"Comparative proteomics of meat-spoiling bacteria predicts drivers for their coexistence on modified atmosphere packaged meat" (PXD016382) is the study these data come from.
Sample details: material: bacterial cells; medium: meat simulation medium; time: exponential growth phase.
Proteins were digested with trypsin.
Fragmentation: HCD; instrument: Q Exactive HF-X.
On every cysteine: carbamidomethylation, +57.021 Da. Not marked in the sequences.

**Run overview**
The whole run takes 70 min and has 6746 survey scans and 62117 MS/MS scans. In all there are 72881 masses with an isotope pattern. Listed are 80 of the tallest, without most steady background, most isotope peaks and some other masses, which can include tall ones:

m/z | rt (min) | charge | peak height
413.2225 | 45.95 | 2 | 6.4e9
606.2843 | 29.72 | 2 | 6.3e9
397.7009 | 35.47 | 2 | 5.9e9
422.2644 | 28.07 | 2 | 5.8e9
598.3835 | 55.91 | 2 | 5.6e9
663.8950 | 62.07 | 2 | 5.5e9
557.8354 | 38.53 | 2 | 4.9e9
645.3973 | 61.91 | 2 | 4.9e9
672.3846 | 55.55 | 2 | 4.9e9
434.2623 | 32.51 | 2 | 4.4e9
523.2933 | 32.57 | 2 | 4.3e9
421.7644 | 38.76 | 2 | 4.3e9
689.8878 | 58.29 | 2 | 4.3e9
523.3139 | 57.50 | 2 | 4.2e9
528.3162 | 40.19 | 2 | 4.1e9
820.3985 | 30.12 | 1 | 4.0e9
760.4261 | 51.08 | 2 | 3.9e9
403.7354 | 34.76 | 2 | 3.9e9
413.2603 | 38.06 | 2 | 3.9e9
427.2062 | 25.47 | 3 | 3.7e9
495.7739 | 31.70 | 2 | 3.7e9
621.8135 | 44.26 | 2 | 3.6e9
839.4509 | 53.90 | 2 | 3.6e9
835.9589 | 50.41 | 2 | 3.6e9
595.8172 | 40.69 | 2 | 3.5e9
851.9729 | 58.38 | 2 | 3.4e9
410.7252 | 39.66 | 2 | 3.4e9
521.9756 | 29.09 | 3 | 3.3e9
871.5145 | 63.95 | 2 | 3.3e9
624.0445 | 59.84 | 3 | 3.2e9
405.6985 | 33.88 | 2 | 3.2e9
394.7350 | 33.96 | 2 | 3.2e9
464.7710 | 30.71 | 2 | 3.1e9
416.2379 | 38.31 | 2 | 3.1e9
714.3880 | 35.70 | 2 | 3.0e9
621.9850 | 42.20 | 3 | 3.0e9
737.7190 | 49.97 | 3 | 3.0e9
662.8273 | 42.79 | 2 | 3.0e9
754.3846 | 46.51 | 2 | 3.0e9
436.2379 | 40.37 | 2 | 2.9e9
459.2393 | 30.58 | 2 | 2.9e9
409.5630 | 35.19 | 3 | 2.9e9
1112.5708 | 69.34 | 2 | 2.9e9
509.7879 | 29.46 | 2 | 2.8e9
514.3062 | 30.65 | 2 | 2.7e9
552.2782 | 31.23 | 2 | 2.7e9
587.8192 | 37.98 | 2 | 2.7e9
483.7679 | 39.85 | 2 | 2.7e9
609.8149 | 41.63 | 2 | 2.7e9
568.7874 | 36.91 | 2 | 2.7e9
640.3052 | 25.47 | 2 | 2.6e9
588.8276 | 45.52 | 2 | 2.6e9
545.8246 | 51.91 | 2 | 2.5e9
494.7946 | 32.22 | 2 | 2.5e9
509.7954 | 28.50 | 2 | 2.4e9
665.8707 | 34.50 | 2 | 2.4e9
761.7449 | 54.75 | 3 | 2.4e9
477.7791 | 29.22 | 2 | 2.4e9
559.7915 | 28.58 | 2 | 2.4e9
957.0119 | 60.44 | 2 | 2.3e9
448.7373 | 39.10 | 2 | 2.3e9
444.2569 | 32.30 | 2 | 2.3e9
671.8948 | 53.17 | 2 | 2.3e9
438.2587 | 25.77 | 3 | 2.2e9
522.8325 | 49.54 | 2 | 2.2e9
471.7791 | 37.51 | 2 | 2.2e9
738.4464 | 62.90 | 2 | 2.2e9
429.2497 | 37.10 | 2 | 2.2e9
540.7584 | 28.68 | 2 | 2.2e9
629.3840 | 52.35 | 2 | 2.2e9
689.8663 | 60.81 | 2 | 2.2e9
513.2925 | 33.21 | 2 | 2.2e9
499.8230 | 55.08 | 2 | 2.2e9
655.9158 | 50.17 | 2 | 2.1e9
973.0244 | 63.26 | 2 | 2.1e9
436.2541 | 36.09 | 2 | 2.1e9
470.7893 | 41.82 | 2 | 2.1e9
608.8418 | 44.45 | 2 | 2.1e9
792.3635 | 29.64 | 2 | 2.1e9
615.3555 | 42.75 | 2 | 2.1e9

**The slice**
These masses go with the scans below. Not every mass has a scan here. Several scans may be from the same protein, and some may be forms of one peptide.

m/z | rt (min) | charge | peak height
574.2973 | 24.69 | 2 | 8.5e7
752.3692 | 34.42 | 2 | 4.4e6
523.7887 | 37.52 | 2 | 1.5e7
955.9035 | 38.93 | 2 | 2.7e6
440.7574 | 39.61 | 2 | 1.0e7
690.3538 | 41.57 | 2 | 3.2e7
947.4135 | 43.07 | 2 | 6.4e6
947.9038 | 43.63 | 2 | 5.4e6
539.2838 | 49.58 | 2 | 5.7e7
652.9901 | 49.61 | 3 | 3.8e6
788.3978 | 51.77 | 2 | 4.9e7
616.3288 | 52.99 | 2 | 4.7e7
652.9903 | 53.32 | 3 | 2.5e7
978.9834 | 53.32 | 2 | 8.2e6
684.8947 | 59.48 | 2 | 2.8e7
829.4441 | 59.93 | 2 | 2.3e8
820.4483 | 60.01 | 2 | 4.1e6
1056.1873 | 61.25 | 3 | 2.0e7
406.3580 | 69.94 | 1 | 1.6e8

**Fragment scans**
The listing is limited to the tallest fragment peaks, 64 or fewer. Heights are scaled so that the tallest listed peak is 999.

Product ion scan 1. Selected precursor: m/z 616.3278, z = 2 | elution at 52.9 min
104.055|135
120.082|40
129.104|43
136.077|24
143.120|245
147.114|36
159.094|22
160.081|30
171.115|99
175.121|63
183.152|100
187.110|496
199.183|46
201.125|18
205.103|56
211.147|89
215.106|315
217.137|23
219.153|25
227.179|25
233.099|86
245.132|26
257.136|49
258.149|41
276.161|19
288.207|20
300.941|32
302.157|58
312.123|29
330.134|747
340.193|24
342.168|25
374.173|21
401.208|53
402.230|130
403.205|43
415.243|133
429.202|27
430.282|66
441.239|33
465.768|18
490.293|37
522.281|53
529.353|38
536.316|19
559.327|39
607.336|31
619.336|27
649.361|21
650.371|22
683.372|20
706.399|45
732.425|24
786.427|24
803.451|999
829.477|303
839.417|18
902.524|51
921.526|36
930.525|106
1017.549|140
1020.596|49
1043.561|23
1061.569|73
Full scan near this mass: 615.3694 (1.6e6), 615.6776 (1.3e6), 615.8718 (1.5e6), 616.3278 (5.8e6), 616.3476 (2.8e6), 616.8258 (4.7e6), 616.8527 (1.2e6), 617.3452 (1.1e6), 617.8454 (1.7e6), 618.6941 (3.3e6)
Identified fragments: {"175.121": "y1 +R", "430.282": "y4 +GVV", "559.327": "y5 +E", "706.399": "y6 +F", "803.451": "y7 +P", "402.230": "y7++", "902.524": "y8 +V", "1017.549": "y9 +D", "215.106": "b2 +DV", "330.134": "b3 +D", "429.202": "b4 +V", "786.427": "y7-NH3", "312.123": "b3-H2O", "187.110": "a2", "401.208": "a4", "217.137": "int PF-CO", "245.132": "int PF", "374.173": "int PFE", "120.082": "imm(F)"}
Potential peptides:
#1 DVDVPFEGVVR 0.99
Protein: UvrABC system protein A (uvrA, A0A2R7ZYT8)
Apparently also in the isolation window: GIMTPLETIEK, 2+, precursor 616.34. Ions: y1 147.114, b2 171.115, y2 276.161, b3 302.157, b4 403.205, y4 490.293, y5 619.336, y6 732.425, y7 829.477, y8 930.525, y9 1061.569

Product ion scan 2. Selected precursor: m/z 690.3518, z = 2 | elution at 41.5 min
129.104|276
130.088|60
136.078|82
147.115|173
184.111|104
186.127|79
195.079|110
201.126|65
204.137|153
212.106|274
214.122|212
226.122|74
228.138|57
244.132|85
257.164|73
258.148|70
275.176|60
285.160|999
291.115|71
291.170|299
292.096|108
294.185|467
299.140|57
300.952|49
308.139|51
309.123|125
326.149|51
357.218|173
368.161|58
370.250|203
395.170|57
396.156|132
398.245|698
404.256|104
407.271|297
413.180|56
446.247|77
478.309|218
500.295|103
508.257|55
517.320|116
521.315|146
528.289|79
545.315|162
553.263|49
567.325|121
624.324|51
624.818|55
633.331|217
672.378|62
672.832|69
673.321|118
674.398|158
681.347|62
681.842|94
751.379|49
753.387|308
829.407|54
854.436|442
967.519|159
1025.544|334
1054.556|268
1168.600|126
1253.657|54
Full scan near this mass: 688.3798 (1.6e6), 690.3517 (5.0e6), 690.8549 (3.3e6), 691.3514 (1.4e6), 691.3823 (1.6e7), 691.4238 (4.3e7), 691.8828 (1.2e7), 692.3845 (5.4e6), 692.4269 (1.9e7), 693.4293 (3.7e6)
Identified fragments: {"147.115": "y1 +K", "204.137": "y2 +G", "291.170": "y3 +S", "404.256": "y4 +L", "567.325": "y5 +Y", "753.387": "y7 +GE", "854.436": "y8 +T", "967.519": "y9 +L", "1054.556": "y10 +S", "1168.600": "y11 +N", "633.331": "y12++ +P", "212.106": "b2 +NP", "326.149": "b3 +N", "413.180": "b4 +S", "129.104": "y1-H2O", "130.088": "y1-NH3", "186.127": "y2-H2O", "624.324": "y12-H2O++", "624.818": "y12-NH3++", "195.079": "b2-NH3", "308.139": "b3-H2O", "309.123": "b3-NH3", "395.170": "b4-H2O", "396.156": "b4-NH3", "508.257": "b5-H2O", "184.111": "a2", "681.347": "precursor-H2O++", "681.842": "precursor-NH3++", "258.148": "int LSG", "299.140": "int PNS", "136.078": "imm(Y)"}
Potential peptides:
#1 NPNSLTGEYLSGK 0.99
Protein: UvrABC system protein A (uvrA, A0A2R7ZYT8)

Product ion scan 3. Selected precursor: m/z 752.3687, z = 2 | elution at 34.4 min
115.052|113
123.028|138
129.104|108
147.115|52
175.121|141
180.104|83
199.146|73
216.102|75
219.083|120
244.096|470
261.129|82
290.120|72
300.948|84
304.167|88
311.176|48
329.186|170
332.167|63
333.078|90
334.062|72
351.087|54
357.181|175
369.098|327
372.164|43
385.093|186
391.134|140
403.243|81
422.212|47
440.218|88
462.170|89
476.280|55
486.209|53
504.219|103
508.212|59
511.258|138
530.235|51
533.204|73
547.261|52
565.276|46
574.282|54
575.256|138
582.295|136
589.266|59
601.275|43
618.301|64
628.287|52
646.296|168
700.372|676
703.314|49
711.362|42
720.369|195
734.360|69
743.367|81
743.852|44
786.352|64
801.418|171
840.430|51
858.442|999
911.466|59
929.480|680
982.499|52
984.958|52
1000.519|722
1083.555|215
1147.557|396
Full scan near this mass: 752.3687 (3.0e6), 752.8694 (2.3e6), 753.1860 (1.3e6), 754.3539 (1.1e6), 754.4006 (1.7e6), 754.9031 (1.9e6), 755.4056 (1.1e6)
Identified fragments: {"175.121": "y1 +R", "304.167": "y2 +E", "700.372": "y6", "801.418": "y7 +T", "858.442": "y8 +G", "929.480": "y9 +A", "1000.519": "y10 +A", "1147.557": "y11 +M(+15.99)", "574.282": "y11++", "115.052": "b2 +GG", "244.096": "b3 +E", "357.181": "b4 +I", "504.219": "b5 +M(+15.99)", "575.256": "b6 +A", "646.296": "b7 +A", "703.314": "b8 +G", "840.430": "y8-H2O", "911.466": "y9-H2O", "982.499": "y10-H2O", "1083.555": "y11-CH4SO", "565.276": "y11-H2O++", "440.218": "b5-CH4SO", "486.209": "b5-H2O", "511.258": "b6-CH4SO", "582.295": "b7-CH4SO", "628.287": "b7-H2O", "786.352": "b9-H2O", "216.102": "a3", "329.186": "a4", "547.261": "a6", "618.301": "a7", "720.369": "precursor-CH4SO++", "743.367": "precursor-H2O++", "743.852": "precursor-NH3++", "219.083": "int M(+15.99)A", "261.129": "int IM(+15.99)", "290.120": "int M(+15.99)AA", "332.167": "int IM(+15.99)A"}
Potential peptides:
#1 GGEIM(+15.99)AAGTPAEVER 0.99
Protein: UvrABC system protein A (uvrA, A0A2R7ZYT8)

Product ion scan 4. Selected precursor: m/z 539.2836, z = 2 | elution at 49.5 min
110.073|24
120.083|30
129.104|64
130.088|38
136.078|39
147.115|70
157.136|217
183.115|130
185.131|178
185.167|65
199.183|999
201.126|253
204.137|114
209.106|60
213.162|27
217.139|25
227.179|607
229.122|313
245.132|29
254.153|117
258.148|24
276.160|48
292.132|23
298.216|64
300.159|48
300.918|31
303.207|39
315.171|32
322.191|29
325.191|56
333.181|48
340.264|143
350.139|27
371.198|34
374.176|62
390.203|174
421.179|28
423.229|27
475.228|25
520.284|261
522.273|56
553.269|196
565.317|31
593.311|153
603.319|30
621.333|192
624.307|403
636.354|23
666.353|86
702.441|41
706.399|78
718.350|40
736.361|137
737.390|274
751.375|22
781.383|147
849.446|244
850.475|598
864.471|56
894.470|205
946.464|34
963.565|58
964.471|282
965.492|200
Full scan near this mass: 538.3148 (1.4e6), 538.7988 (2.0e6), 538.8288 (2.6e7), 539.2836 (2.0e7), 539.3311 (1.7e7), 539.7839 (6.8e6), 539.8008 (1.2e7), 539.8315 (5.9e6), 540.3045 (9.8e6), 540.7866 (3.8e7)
Identified fragments: {"147.115": "y1 +K", "276.160": "y2 +E", "423.229": "y3 +F", "520.284": "y4 +P", "621.333": "y5 +T", "736.361": "y6 +D", "849.446": "y7 +L", "964.471": "y8 +D", "229.122": "b2 +ID", "129.104": "y1-H2O", "130.088": "y1-NH3", "258.148": "y2-H2O", "603.319": "y5-H2O", "718.350": "y6-H2O", "946.464": "y8-H2O", "201.126": "a2", "374.176": "int PFE", "475.228": "int TPFE", "120.083": "imm(F)"}
Potential peptides:
#1 IDLDTPFEK 0.99
Protein: UvrABC system protein A (uvrA, A0A2R7ZYT8)
Apparently also in the isolation window: IILIAYGEGK, 2+, precursor 538.83. Ions: y2 204.137, b2 227.179, y3 333.181, b3 340.264, y4 390.203, y5 553.269, y6 624.307, y7 737.390, y8 850.475, y9 963.565

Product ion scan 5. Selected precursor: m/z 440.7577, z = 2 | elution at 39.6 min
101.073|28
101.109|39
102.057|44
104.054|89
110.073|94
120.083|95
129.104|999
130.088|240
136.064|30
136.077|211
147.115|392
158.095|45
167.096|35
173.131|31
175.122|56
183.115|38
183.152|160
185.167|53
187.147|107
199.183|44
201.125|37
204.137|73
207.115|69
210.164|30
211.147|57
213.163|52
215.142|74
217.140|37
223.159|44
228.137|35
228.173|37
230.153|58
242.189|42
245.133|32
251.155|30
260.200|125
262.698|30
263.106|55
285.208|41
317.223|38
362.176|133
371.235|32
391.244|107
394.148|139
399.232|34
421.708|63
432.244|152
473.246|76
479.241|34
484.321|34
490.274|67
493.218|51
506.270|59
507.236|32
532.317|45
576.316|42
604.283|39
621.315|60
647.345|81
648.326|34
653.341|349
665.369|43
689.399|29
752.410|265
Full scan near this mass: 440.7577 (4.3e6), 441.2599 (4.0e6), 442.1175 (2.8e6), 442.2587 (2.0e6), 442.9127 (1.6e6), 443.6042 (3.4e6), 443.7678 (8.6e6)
Identified fragments: {"147.115": "y1 +K", "260.200": "y2 +I", "391.244": "y3 +M", "506.270": "y4 +D", "653.341": "y5 +F", "752.410": "y6 +V", "228.173": "b2 +KV", "490.274": "b4 +FD", "621.315": "b5 +M", "129.104": "y1-H2O", "130.088": "y1-NH3", "242.189": "y2-H2O", "210.164": "b2-H2O", "211.147": "b2-NH3", "473.246": "b4-NH3", "604.283": "b5-NH3", "101.109": "a1", "432.244": "precursor-NH3++", "362.176": "int VFD", "394.148": "int FDM", "493.218": "int VFDM", "507.236": "int FDMI", "104.054": "imm(M)", "120.083": "imm(F)"}
Potential peptides:
#1 KVFDMIK 0.99
Protein: UvrABC system protein A (uvrA, A0A2R7ZYT8)

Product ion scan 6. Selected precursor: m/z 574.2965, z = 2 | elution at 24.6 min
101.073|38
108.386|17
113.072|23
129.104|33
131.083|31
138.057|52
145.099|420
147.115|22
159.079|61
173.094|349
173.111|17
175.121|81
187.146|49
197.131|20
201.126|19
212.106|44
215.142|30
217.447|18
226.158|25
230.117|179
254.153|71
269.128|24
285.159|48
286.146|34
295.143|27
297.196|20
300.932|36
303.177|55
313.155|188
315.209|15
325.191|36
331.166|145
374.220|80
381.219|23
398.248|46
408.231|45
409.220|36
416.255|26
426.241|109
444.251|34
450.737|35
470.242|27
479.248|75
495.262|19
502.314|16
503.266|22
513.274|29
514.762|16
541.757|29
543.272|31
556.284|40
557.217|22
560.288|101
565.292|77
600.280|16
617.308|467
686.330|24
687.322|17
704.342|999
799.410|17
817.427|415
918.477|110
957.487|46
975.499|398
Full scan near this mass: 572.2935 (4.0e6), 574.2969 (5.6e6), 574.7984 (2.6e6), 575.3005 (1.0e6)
Identified fragments: {"175.121": "y1 +R", "374.220": "y3 +AQ", "503.266": "y4 +E", "560.288": "y5 +G", "617.308": "y6 +G", "704.342": "y7 +S", "817.427": "y8 +L", "409.220": "y8++", "918.477": "y9 +T", "975.499": "y10 +G", "173.094": "b2 +TA", "230.117": "b3 +G", "331.166": "b4 +T", "444.251": "b5 +L", "600.280": "y6-NH3", "686.330": "y7-H2O", "687.322": "y7-NH3", "799.410": "y8-H2O", "450.737": "y9-H2O++", "957.487": "y10-H2O", "479.248": "y10-H2O++", "514.762": "y11-H2O++", "212.106": "b3-H2O", "313.155": "b4-H2O", "426.241": "b5-H2O", "513.274": "b6-H2O", "145.099": "a2", "416.255": "a5", "565.292": "precursor-H2O++", "131.083": "int GT-CO", "159.079": "int GT", "187.146": "int TL-CO", "197.131": "int TL-H2O", "201.126": "int LS", "215.142": "int TL", "101.073": "imm(Q)"}
Potential peptides:
#1 TAGTLSGGEAQR 0.99
Protein: UvrABC system protein A (uvrA, A0A2R7ZYT8)

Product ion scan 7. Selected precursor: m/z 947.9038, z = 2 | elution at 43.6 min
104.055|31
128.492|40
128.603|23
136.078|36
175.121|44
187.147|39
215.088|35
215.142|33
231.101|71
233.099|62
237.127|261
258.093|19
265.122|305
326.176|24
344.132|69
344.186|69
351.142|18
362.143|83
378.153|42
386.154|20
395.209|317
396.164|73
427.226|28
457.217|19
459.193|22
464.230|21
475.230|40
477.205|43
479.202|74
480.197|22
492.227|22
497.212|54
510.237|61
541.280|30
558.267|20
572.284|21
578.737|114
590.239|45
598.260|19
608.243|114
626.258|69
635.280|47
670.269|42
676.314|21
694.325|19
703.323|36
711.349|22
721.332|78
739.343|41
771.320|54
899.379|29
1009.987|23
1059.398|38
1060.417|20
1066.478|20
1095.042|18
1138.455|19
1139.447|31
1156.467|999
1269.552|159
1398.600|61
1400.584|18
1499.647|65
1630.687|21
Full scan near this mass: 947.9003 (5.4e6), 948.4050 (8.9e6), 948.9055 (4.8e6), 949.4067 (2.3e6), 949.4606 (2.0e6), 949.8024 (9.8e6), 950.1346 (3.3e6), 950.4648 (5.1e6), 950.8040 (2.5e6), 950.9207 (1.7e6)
Identified fragments: {"175.121": "y1 +R", "395.209": "y3 +GY", "510.237": "y4 +N(+0.98)", "670.269": "y5 +C", "771.320": "y6 +T", "899.379": "y7 +Q", "1156.467": "y9 +PC", "578.737": "y9++", "1269.552": "y10 +L", "635.280": "y10++", "1398.600": "y11 +E", "1499.647": "y12 +T", "1630.687": "y13 +M", "265.122": "b2 +TY", "396.164": "b3 +M", "497.212": "b4 +T", "626.258": "b5 +E", "739.343": "b6 +L", "492.227": "y4-H2O", "1138.455": "y9-H2O", "1139.447": "y9-NH3", "378.153": "b3-H2O", "479.202": "b4-H2O", "608.243": "b5-H2O", "721.332": "b6-H2O", "237.127": "a2", "598.260": "a5", "711.349": "a6", "215.088": "int MT-H2O", "231.101": "int TE", "233.099": "int MT", "258.093": "int PC", "326.176": "int TEL-H2O", "344.132": "int MTE-H2O", "344.186": "int TEL", "362.143": "int MTE", "386.154": "int PCQ", "475.230": "int MTEL", "104.055": "imm(M)", "136.078": "imm(Y)"}
Potential peptides:
#1 TYMTELPCQTCN(+0.98)GYR 0.99
Protein: UvrABC system protein A (uvrA, A0A2R7ZYT8)

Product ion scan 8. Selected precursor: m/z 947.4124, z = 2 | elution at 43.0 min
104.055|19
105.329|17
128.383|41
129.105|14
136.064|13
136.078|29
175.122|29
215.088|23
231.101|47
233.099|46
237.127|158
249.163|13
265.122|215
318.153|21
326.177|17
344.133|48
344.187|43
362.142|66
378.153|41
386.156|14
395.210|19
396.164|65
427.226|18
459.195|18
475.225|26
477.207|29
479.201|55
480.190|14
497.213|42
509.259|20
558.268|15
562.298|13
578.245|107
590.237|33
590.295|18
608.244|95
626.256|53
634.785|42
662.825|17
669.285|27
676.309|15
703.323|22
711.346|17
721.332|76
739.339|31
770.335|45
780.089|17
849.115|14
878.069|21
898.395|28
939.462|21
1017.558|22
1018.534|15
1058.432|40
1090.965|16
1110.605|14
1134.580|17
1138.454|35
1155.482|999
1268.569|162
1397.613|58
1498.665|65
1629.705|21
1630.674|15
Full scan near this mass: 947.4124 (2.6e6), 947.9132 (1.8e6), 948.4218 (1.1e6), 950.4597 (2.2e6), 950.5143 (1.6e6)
Against scan 7, the neutral mass is about 0.98 Da lighter. Shared peaks include scan 7's b2, b3, b4, b5, b6, y1 and y3. Shifted by that mass: scan 7's y4 to 509.259, y5 to 669.285, y6 to 770.335, y7 to 898.395, y9 to 1155.482.
Identified fragments: {"175.122": "y1 +R", "395.210": "y3 +GY", "509.259": "y4 +N", "669.285": "y5 +C", "770.335": "y6 +T", "898.395": "y7 +Q", "1058.432": "y8 +C", "1155.482": "y9 +P", "578.245": "y9++", "1268.569": "y10 +L", "634.785": "y10++", "1397.613": "y11 +E", "1498.665": "y12 +T", "1629.705": "y13 +M", "265.122": "b2 +TY", "396.164": "b3 +M", "497.213": "b4 +T", "626.256": "b5 +E", "739.339": "b6 +L", "1138.454": "y9-NH3", "378.153": "b3-H2O", "479.201": "b4-H2O", "608.244": "b5-H2O", "721.332": "b6-H2O", "237.127": "a2", "711.346": "a6", "215.088": "int MT-H2O", "231.101": "int TE", "233.099": "int MT", "326.177": "int TEL-H2O", "344.133": "int MTE-H2O", "344.187": "int TEL", "362.142": "int MTE", "386.156": "int PCQ", "475.225": "int MTEL", "104.055": "imm(M)", "136.078": "imm(Y)"}
Potential peptides:
#1 TYMTELPCQTCNGYR 0.99
Protein: UvrABC system protein A (uvrA, A0A2R7ZYT8)

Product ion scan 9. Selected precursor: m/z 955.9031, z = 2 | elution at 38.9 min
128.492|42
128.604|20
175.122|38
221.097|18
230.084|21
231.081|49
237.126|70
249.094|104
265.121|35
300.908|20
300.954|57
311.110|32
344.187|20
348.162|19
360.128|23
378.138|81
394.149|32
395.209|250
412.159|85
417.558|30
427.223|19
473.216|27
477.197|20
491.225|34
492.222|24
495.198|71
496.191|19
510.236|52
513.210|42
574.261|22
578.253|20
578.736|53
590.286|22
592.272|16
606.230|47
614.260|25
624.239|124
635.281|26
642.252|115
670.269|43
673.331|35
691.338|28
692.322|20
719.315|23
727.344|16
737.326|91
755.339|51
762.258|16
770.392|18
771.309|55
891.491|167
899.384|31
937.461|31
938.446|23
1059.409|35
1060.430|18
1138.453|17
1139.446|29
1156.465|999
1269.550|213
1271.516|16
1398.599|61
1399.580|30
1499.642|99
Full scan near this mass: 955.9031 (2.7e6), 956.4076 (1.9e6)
Relative to scan 7, the neutral mass is about 16.00 Da heavier. Recurring here: scan 7's y5, y7, y9, y9++, y10, y10++, y11 and y12. Shifted by that mass: scan 7's b3 to 412.159, b4 to 513.210, b5 to 642.252, b6 to 755.339.
Identified fragments: {"175.122": "y1 +R", "395.209": "y3 +GY", "510.236": "y4 +N(+0.98)", "670.269": "y5 +C", "899.384": "y7 +QT", "1059.409": "y8 +C", "1156.465": "y9 +P", "578.736": "y9++", "1269.550": "y10 +L", "635.281": "y10++", "1398.599": "y11 +E", "1499.642": "y12 +T", "265.121": "b2 +TY", "412.159": "b3 +M(+15.99)", "513.210": "b4 +T", "642.252": "b5 +E", "755.339": "b6 +L", "1138.453": "y9-H2O", "1139.446": "y9-NH3", "348.162": "b3-CH4SO", "394.149": "b3-H2O", "495.198": "b4-H2O", "578.253": "b5-CH4SO", "624.239": "b5-H2O", "691.338": "b6-CH4SO", "737.326": "b6-H2O", "237.126": "a2", "614.260": "a5", "727.344": "a6", "221.097": "int M(+15.99)T-CO", "231.081": "int M(+15.99)T-H2O", "249.094": "int M(+15.99)T", "311.110": "int YM(+15.99)", "344.187": "int TEL", "360.128": "int M(+15.99)TE-H2O", "378.138": "int M(+15.99)TE", "491.225": "int M(+15.99)TEL"}
Potential peptides:
#1 TYM(+15.99)TELPCQTCN(+0.98)GYR 0.99
Protein: UvrABC system protein A (uvrA, A0A2R7ZYT8)

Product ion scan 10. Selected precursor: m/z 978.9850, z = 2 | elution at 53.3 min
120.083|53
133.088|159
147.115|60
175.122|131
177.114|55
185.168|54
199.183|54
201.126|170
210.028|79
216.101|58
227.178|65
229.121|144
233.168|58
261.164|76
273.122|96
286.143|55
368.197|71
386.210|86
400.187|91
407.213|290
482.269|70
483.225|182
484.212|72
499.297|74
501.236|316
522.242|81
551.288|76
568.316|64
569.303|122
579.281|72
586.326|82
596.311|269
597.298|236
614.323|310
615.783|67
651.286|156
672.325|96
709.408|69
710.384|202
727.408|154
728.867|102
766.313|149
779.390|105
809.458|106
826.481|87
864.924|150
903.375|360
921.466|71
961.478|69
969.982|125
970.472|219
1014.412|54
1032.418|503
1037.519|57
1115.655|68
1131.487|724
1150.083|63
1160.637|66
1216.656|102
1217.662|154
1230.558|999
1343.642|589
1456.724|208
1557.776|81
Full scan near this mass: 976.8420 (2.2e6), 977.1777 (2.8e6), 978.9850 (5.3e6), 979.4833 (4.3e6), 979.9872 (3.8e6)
Identified fragments: {"175.122": "y1 +R", "407.213": "y3 +TM", "522.242": "y4 +D", "651.286": "y5 +E", "766.313": "y6 +D", "903.375": "y7 +H", "1032.418": "y8 +E", "1131.487": "y9 +V", "1230.558": "y10 +V", "615.783": "y10++", "1343.642": "y11 +I", "672.325": "y11++", "1456.724": "y12 +L", "728.867": "y12++", "1557.776": "y13 +T", "779.390": "y13++", "864.924": "y15++ +GN", "921.466": "y16++ +L", "229.121": "b2 +DL", "286.143": "b3 +G", "400.187": "b4 +N", "501.236": "b5 +T", "614.323": "b6 +L", "727.408": "b7 +I", "826.481": "b8 +V", "1014.412": "y8-H2O", "483.225": "b5-H2O", "484.212": "b5-NH3", "596.311": "b6-H2O", "597.298": "b6-NH3", "710.384": "b7-NH3", "809.458": "b8-NH3", "201.126": "a2", "586.326": "a6", "969.982": "precursor-H2O++", "970.472": "precursor-NH3++", "199.183": "int LI-CO", "216.101": "int NT", "227.178": "int LI", "273.122": "int GNT", "386.210": "int LGNT"}
Potential peptides:
#1 DLGNTLIVVEHDEDTMR 0.99
Protein: UvrABC system protein A (uvrA, A0A2R7ZYT8)

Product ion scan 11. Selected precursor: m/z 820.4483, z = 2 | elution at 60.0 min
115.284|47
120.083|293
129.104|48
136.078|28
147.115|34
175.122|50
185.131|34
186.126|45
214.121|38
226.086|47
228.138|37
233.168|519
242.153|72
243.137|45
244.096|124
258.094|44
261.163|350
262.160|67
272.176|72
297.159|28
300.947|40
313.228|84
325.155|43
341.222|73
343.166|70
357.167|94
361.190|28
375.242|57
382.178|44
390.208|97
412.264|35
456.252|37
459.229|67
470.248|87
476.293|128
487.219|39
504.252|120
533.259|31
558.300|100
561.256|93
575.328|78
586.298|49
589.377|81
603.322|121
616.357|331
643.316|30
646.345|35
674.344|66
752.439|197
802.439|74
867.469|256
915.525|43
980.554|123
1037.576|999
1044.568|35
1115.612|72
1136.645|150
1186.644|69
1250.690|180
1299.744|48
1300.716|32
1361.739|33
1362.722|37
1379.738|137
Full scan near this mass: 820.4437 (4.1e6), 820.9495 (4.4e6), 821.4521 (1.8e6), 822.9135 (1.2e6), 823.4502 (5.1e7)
Identified fragments: {"175.122": "y1 +R", "375.242": "y3 +LS", "476.293": "y4 +T", "589.377": "y5 +L", "752.439": "y6 +Y", "867.469": "y7 +D", "980.554": "y8 +L", "1037.576": "y9 +G", "1136.645": "y10 +V", "1250.690": "y11 +N", "1379.738": "y12 +E", "261.163": "b2 +FL", "390.208": "b3 +E", "504.252": "b4 +N", "603.322": "b5 +V", "586.298": "b5-NH3", "643.316": "b6-NH3", "233.168": "a2", "575.328": "a5", "186.126": "int NV-CO", "214.121": "int NV", "226.086": "int EN-H2O", "243.137": "int LE", "244.096": "int EN", "325.155": "int ENV-H2O", "343.166": "int ENV", "456.252": "int LENV", "120.083": "imm(F)", "136.078": "imm(Y)"}
Potential peptides:
#1 FLENVGLDYLTLSR 0.99
Protein: UvrABC system protein A (uvrA, A0A2R7ZYT8)

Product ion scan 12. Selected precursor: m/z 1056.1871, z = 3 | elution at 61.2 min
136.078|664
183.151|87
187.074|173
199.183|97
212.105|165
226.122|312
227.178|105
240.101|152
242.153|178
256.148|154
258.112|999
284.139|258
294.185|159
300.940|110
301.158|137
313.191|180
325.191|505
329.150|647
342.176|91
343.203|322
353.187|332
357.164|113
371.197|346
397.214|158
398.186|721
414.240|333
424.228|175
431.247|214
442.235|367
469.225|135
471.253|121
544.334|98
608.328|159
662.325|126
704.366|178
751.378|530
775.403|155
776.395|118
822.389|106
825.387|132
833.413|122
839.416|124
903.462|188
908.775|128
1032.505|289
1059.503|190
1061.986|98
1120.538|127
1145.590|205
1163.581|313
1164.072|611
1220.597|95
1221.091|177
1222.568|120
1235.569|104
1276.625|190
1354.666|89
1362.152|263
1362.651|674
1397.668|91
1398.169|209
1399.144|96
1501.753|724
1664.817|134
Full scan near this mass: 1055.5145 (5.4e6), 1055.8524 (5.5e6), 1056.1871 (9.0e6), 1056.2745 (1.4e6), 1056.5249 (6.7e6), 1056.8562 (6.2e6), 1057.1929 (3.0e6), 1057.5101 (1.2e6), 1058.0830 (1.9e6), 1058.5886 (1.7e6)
Identified fragments: {"294.185": "y2 +FK", "431.247": "y3 +H", "544.334": "y4 +L", "704.366": "y5 +C", "775.403": "y6 +A", "903.462": "y7 +Q", "1032.505": "y8 +E", "1145.590": "y9 +L", "1276.625": "y10 +M", "1501.753": "y12 +PQ", "751.378": "y12++", "1664.817": "y13 +Y", "1221.091": "y20++", "1362.651": "y22++ +PW", "1398.169": "y23++ +A", "187.074": "b2 +EG", "258.112": "b3 +A", "371.197": "b4 +I", "442.235": "b5 +A", "839.416": "b8 +PWN", "240.101": "b3-H2O", "353.187": "b4-H2O", "424.228": "b5-H2O", "822.389": "b8-NH3", "343.203": "a4", "414.240": "a5", "212.105": "int NP", "226.122": "int PQ", "242.153": "int GAI", "313.191": "int GAIA", "325.191": "int NPI", "329.150": "int EQA", "357.164": "int PQM", "398.186": "int PWN", "469.225": "int APWN", "608.328": "int PWNPI", "136.078": "imm(Y)"}
Potential peptides:
#1 EGAIAPWNPISSN(+0.98)YYPQMLEQACLHFK via the M+1 peak 0.55
#2 EGAIAPWNPISSNYYPQMLEQACLHFK via the M+2 peak 0.30
#3 another sequence or form 0.15
A deamidated peptide is hard to tell from a heavier isotope of the unmodified one.
Protein: UvrABC system protein A (uvrA, A0A2R7ZYT8)

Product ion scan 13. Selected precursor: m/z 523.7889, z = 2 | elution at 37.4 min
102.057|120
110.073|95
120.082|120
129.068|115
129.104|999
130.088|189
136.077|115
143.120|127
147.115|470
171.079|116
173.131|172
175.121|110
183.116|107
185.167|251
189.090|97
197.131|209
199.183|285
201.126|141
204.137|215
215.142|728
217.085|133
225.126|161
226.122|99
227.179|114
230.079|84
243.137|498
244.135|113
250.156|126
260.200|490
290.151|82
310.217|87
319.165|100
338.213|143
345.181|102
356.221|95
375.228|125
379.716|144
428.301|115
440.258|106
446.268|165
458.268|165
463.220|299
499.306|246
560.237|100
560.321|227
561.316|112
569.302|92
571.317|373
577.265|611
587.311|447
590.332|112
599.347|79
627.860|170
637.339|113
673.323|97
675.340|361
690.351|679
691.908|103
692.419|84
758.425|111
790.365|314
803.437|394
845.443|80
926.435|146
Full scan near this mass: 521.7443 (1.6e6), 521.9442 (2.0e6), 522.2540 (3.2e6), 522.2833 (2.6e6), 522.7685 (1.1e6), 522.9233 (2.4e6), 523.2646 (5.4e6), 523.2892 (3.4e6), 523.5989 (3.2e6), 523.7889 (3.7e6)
Identified fragments: {"147.115": "y1 +K", "204.137": "y2 +G", "319.165": "y3 +D", "463.220": "y5 +GS", "577.265": "y6 +N", "690.351": "y7 +L", "803.437": "y8 +I", "243.137": "b2 +EL", "356.221": "b3 +I", "129.104": "y1-H2O", "130.088": "y1-NH3", "560.237": "y6-NH3", "673.323": "y7-NH3", "225.126": "b2-H2O", "338.213": "b3-H2O", "102.057": "a1", "215.142": "a2"}
Potential peptides:
#1 ELILNGSDGK via the M+1 peak 0.99
Protein: UvrABC system protein A (uvrA, A0A2R7ZYT8)

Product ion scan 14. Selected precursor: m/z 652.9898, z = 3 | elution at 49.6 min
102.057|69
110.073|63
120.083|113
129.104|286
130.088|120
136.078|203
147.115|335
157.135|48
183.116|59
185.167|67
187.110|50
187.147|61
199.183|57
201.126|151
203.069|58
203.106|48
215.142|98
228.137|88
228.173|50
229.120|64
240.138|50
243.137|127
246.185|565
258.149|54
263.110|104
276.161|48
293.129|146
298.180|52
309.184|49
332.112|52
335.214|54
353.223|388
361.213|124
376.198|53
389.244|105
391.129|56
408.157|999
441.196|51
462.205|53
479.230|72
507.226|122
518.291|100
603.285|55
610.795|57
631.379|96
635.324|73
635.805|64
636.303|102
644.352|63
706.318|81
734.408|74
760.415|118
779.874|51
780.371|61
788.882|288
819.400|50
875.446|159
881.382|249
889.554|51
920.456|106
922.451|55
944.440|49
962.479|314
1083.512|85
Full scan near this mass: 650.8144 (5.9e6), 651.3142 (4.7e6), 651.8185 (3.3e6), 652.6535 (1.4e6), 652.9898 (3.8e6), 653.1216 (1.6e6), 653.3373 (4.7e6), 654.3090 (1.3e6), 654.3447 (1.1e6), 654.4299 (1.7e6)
Identified fragments: {"147.115": "y1 +K", "276.161": "y2 +E", "389.244": "y3 +L", "518.291": "y4 +E", "631.379": "y5 +I", "760.415": "y6 +E", "875.446": "y7 +D", "962.479": "y8 +S", "603.285": "b5", "881.382": "b7 +YD", "441.196": "b7++", "129.104": "y1-H2O", "130.088": "y1-NH3", "258.149": "y2-H2O", "187.110": "a2", "332.112": "int SDE", "102.057": "imm(E)", "136.078": "imm(Y)"}
Potential peptides:
#1 VDKEMYDISDEIELEK via the M+1 peak 0.99
Protein: UvrABC system protein A (uvrA, A0A2R7ZYT8)

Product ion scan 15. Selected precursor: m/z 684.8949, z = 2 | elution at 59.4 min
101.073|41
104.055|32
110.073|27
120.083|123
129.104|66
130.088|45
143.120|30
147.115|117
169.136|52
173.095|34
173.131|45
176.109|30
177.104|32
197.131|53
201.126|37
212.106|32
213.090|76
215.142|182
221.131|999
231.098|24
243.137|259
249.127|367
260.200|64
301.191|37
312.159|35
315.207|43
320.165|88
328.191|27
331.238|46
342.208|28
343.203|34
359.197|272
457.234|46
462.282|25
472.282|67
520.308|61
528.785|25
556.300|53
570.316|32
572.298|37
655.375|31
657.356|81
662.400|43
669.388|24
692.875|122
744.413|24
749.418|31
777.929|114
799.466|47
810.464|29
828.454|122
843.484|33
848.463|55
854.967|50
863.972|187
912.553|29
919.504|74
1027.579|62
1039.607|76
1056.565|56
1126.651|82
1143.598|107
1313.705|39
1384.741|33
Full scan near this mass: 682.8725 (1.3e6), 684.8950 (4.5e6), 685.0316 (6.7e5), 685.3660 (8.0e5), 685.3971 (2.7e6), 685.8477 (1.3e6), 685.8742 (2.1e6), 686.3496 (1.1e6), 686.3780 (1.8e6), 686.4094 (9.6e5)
Identified fragments: {"147.115": "y1 +K", "359.197": "y3 +PD", "472.282": "y4 +I", "799.466": "y7 +DLV", "912.553": "y8 +L", "1027.579": "y9 +D", "1126.651": "y10 +V", "243.137": "b2 +LE", "342.208": "b3 +V", "457.234": "b4 +D", "570.316": "b5 +L", "129.104": "y1-H2O", "130.088": "y1-NH3", "215.142": "a2", "328.191": "int VDL"}
Potential peptides:
#1 LEVDLDLVIPDK 0.99
Protein: UvrABC system protein A (uvrA, A0A2R7ZYT8)

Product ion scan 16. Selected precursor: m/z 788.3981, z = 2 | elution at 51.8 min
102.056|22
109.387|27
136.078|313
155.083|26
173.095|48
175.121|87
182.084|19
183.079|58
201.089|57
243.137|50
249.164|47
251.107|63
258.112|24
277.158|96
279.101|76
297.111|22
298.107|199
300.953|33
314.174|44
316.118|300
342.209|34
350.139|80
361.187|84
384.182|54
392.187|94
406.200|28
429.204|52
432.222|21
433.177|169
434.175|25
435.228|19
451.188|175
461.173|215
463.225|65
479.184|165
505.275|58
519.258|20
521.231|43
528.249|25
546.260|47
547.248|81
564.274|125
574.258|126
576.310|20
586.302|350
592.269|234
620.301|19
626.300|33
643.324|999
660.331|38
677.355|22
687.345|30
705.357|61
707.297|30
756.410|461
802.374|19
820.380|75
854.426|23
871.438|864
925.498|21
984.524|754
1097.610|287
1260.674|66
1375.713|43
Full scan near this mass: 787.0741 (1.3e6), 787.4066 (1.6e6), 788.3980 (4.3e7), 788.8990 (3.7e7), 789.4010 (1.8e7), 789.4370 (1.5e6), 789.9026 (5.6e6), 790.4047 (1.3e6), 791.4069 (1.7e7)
Identified fragments: {"175.121": "y1 +R", "361.187": "y3 +GE", "432.222": "y4 +A", "586.302": "y6 +PG", "643.324": "y7 +G", "756.410": "y8 +I", "871.438": "y9 +D", "984.524": "y10 +I", "1097.610": "y11 +L", "1260.674": "y12 +Y", "1375.713": "y13 +D", "201.089": "b2 +EA", "316.118": "b3 +D", "479.184": "b4 +Y", "592.269": "b5 +L", "705.357": "b6 +I", "820.380": "b7 +D", "626.300": "y7-NH3", "183.079": "b2-H2O", "298.107": "b3-H2O", "461.173": "b4-H2O", "574.258": "b5-H2O", "687.345": "b6-H2O", "802.374": "b7-H2O", "102.056": "a1", "173.095": "a2", "451.188": "a4", "564.274": "a5", "677.355": "a6", "155.083": "int GP", "249.164": "int YL-CO", "251.107": "int DY-CO", "258.112": "int AGE", "277.158": "int YL", "279.101": "int DY", "342.209": "int LID", "350.139": "int ADY", "392.187": "int DYL", "463.225": "int ADYL", "505.275": "int DYLI", "136.078": "imm(Y)"}
Potential peptides:
#1 EADYLIDIGPGAGER 0.99
Protein: UvrABC system protein A (uvrA, A0A2R7ZYT8)

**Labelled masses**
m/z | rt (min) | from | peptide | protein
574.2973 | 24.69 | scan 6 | TAGTLSGGEAQR | uvrA
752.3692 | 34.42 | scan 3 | GGEIM(+15.99)AAGTPAEVER | uvrA
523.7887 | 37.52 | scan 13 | ELILNGSDGK via the M+1 peak | uvrA
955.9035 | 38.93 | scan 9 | TYM(+15.99)TELPCQTCN(+0.98)GYR | uvrA
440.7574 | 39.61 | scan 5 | KVFDMIK | uvrA
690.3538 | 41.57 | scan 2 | NPNSLTGEYLSGK | uvrA
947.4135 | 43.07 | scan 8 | TYMTELPCQTCNGYR | uvrA
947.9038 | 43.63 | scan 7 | TYMTELPCQTCN(+0.98)GYR | uvrA
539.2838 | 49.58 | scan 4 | IDLDTPFEK | uvrA
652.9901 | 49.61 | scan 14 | VDKEMYDISDEIELEK via the M+1 peak | uvrA
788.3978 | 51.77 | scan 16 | EADYLIDIGPGAGER | uvrA
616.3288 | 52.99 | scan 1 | DVDVPFEGVVR | uvrA
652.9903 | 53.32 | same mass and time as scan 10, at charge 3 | DLGNTLIVVEHDEDTMR | uvrA
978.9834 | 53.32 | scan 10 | DLGNTLIVVEHDEDTMR | uvrA
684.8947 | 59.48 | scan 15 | LEVDLDLVIPDK | uvrA
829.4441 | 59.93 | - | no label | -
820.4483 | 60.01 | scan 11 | FLENVGLDYLTLSR | uvrA
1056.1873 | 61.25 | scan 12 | EGAIAPWNPISSN(+0.98)YYPQMLEQACLHFK via the M+1 peak (uncertain) | uvrA
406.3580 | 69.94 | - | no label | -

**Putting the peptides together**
- Scans 1, 2, 3, 4, 5, 6, 7, 8, 9, 10, 11, 12, 13, 14, 15 and 16: 14 peptides of UvrABC system protein A (uvrA, A0A2R7ZYT8). These scans cover residues 166-172, 181-196, 286-297, 303-338, 345-354, 369-379, 399-413, 469-494 and 536-595 of its 947 residues.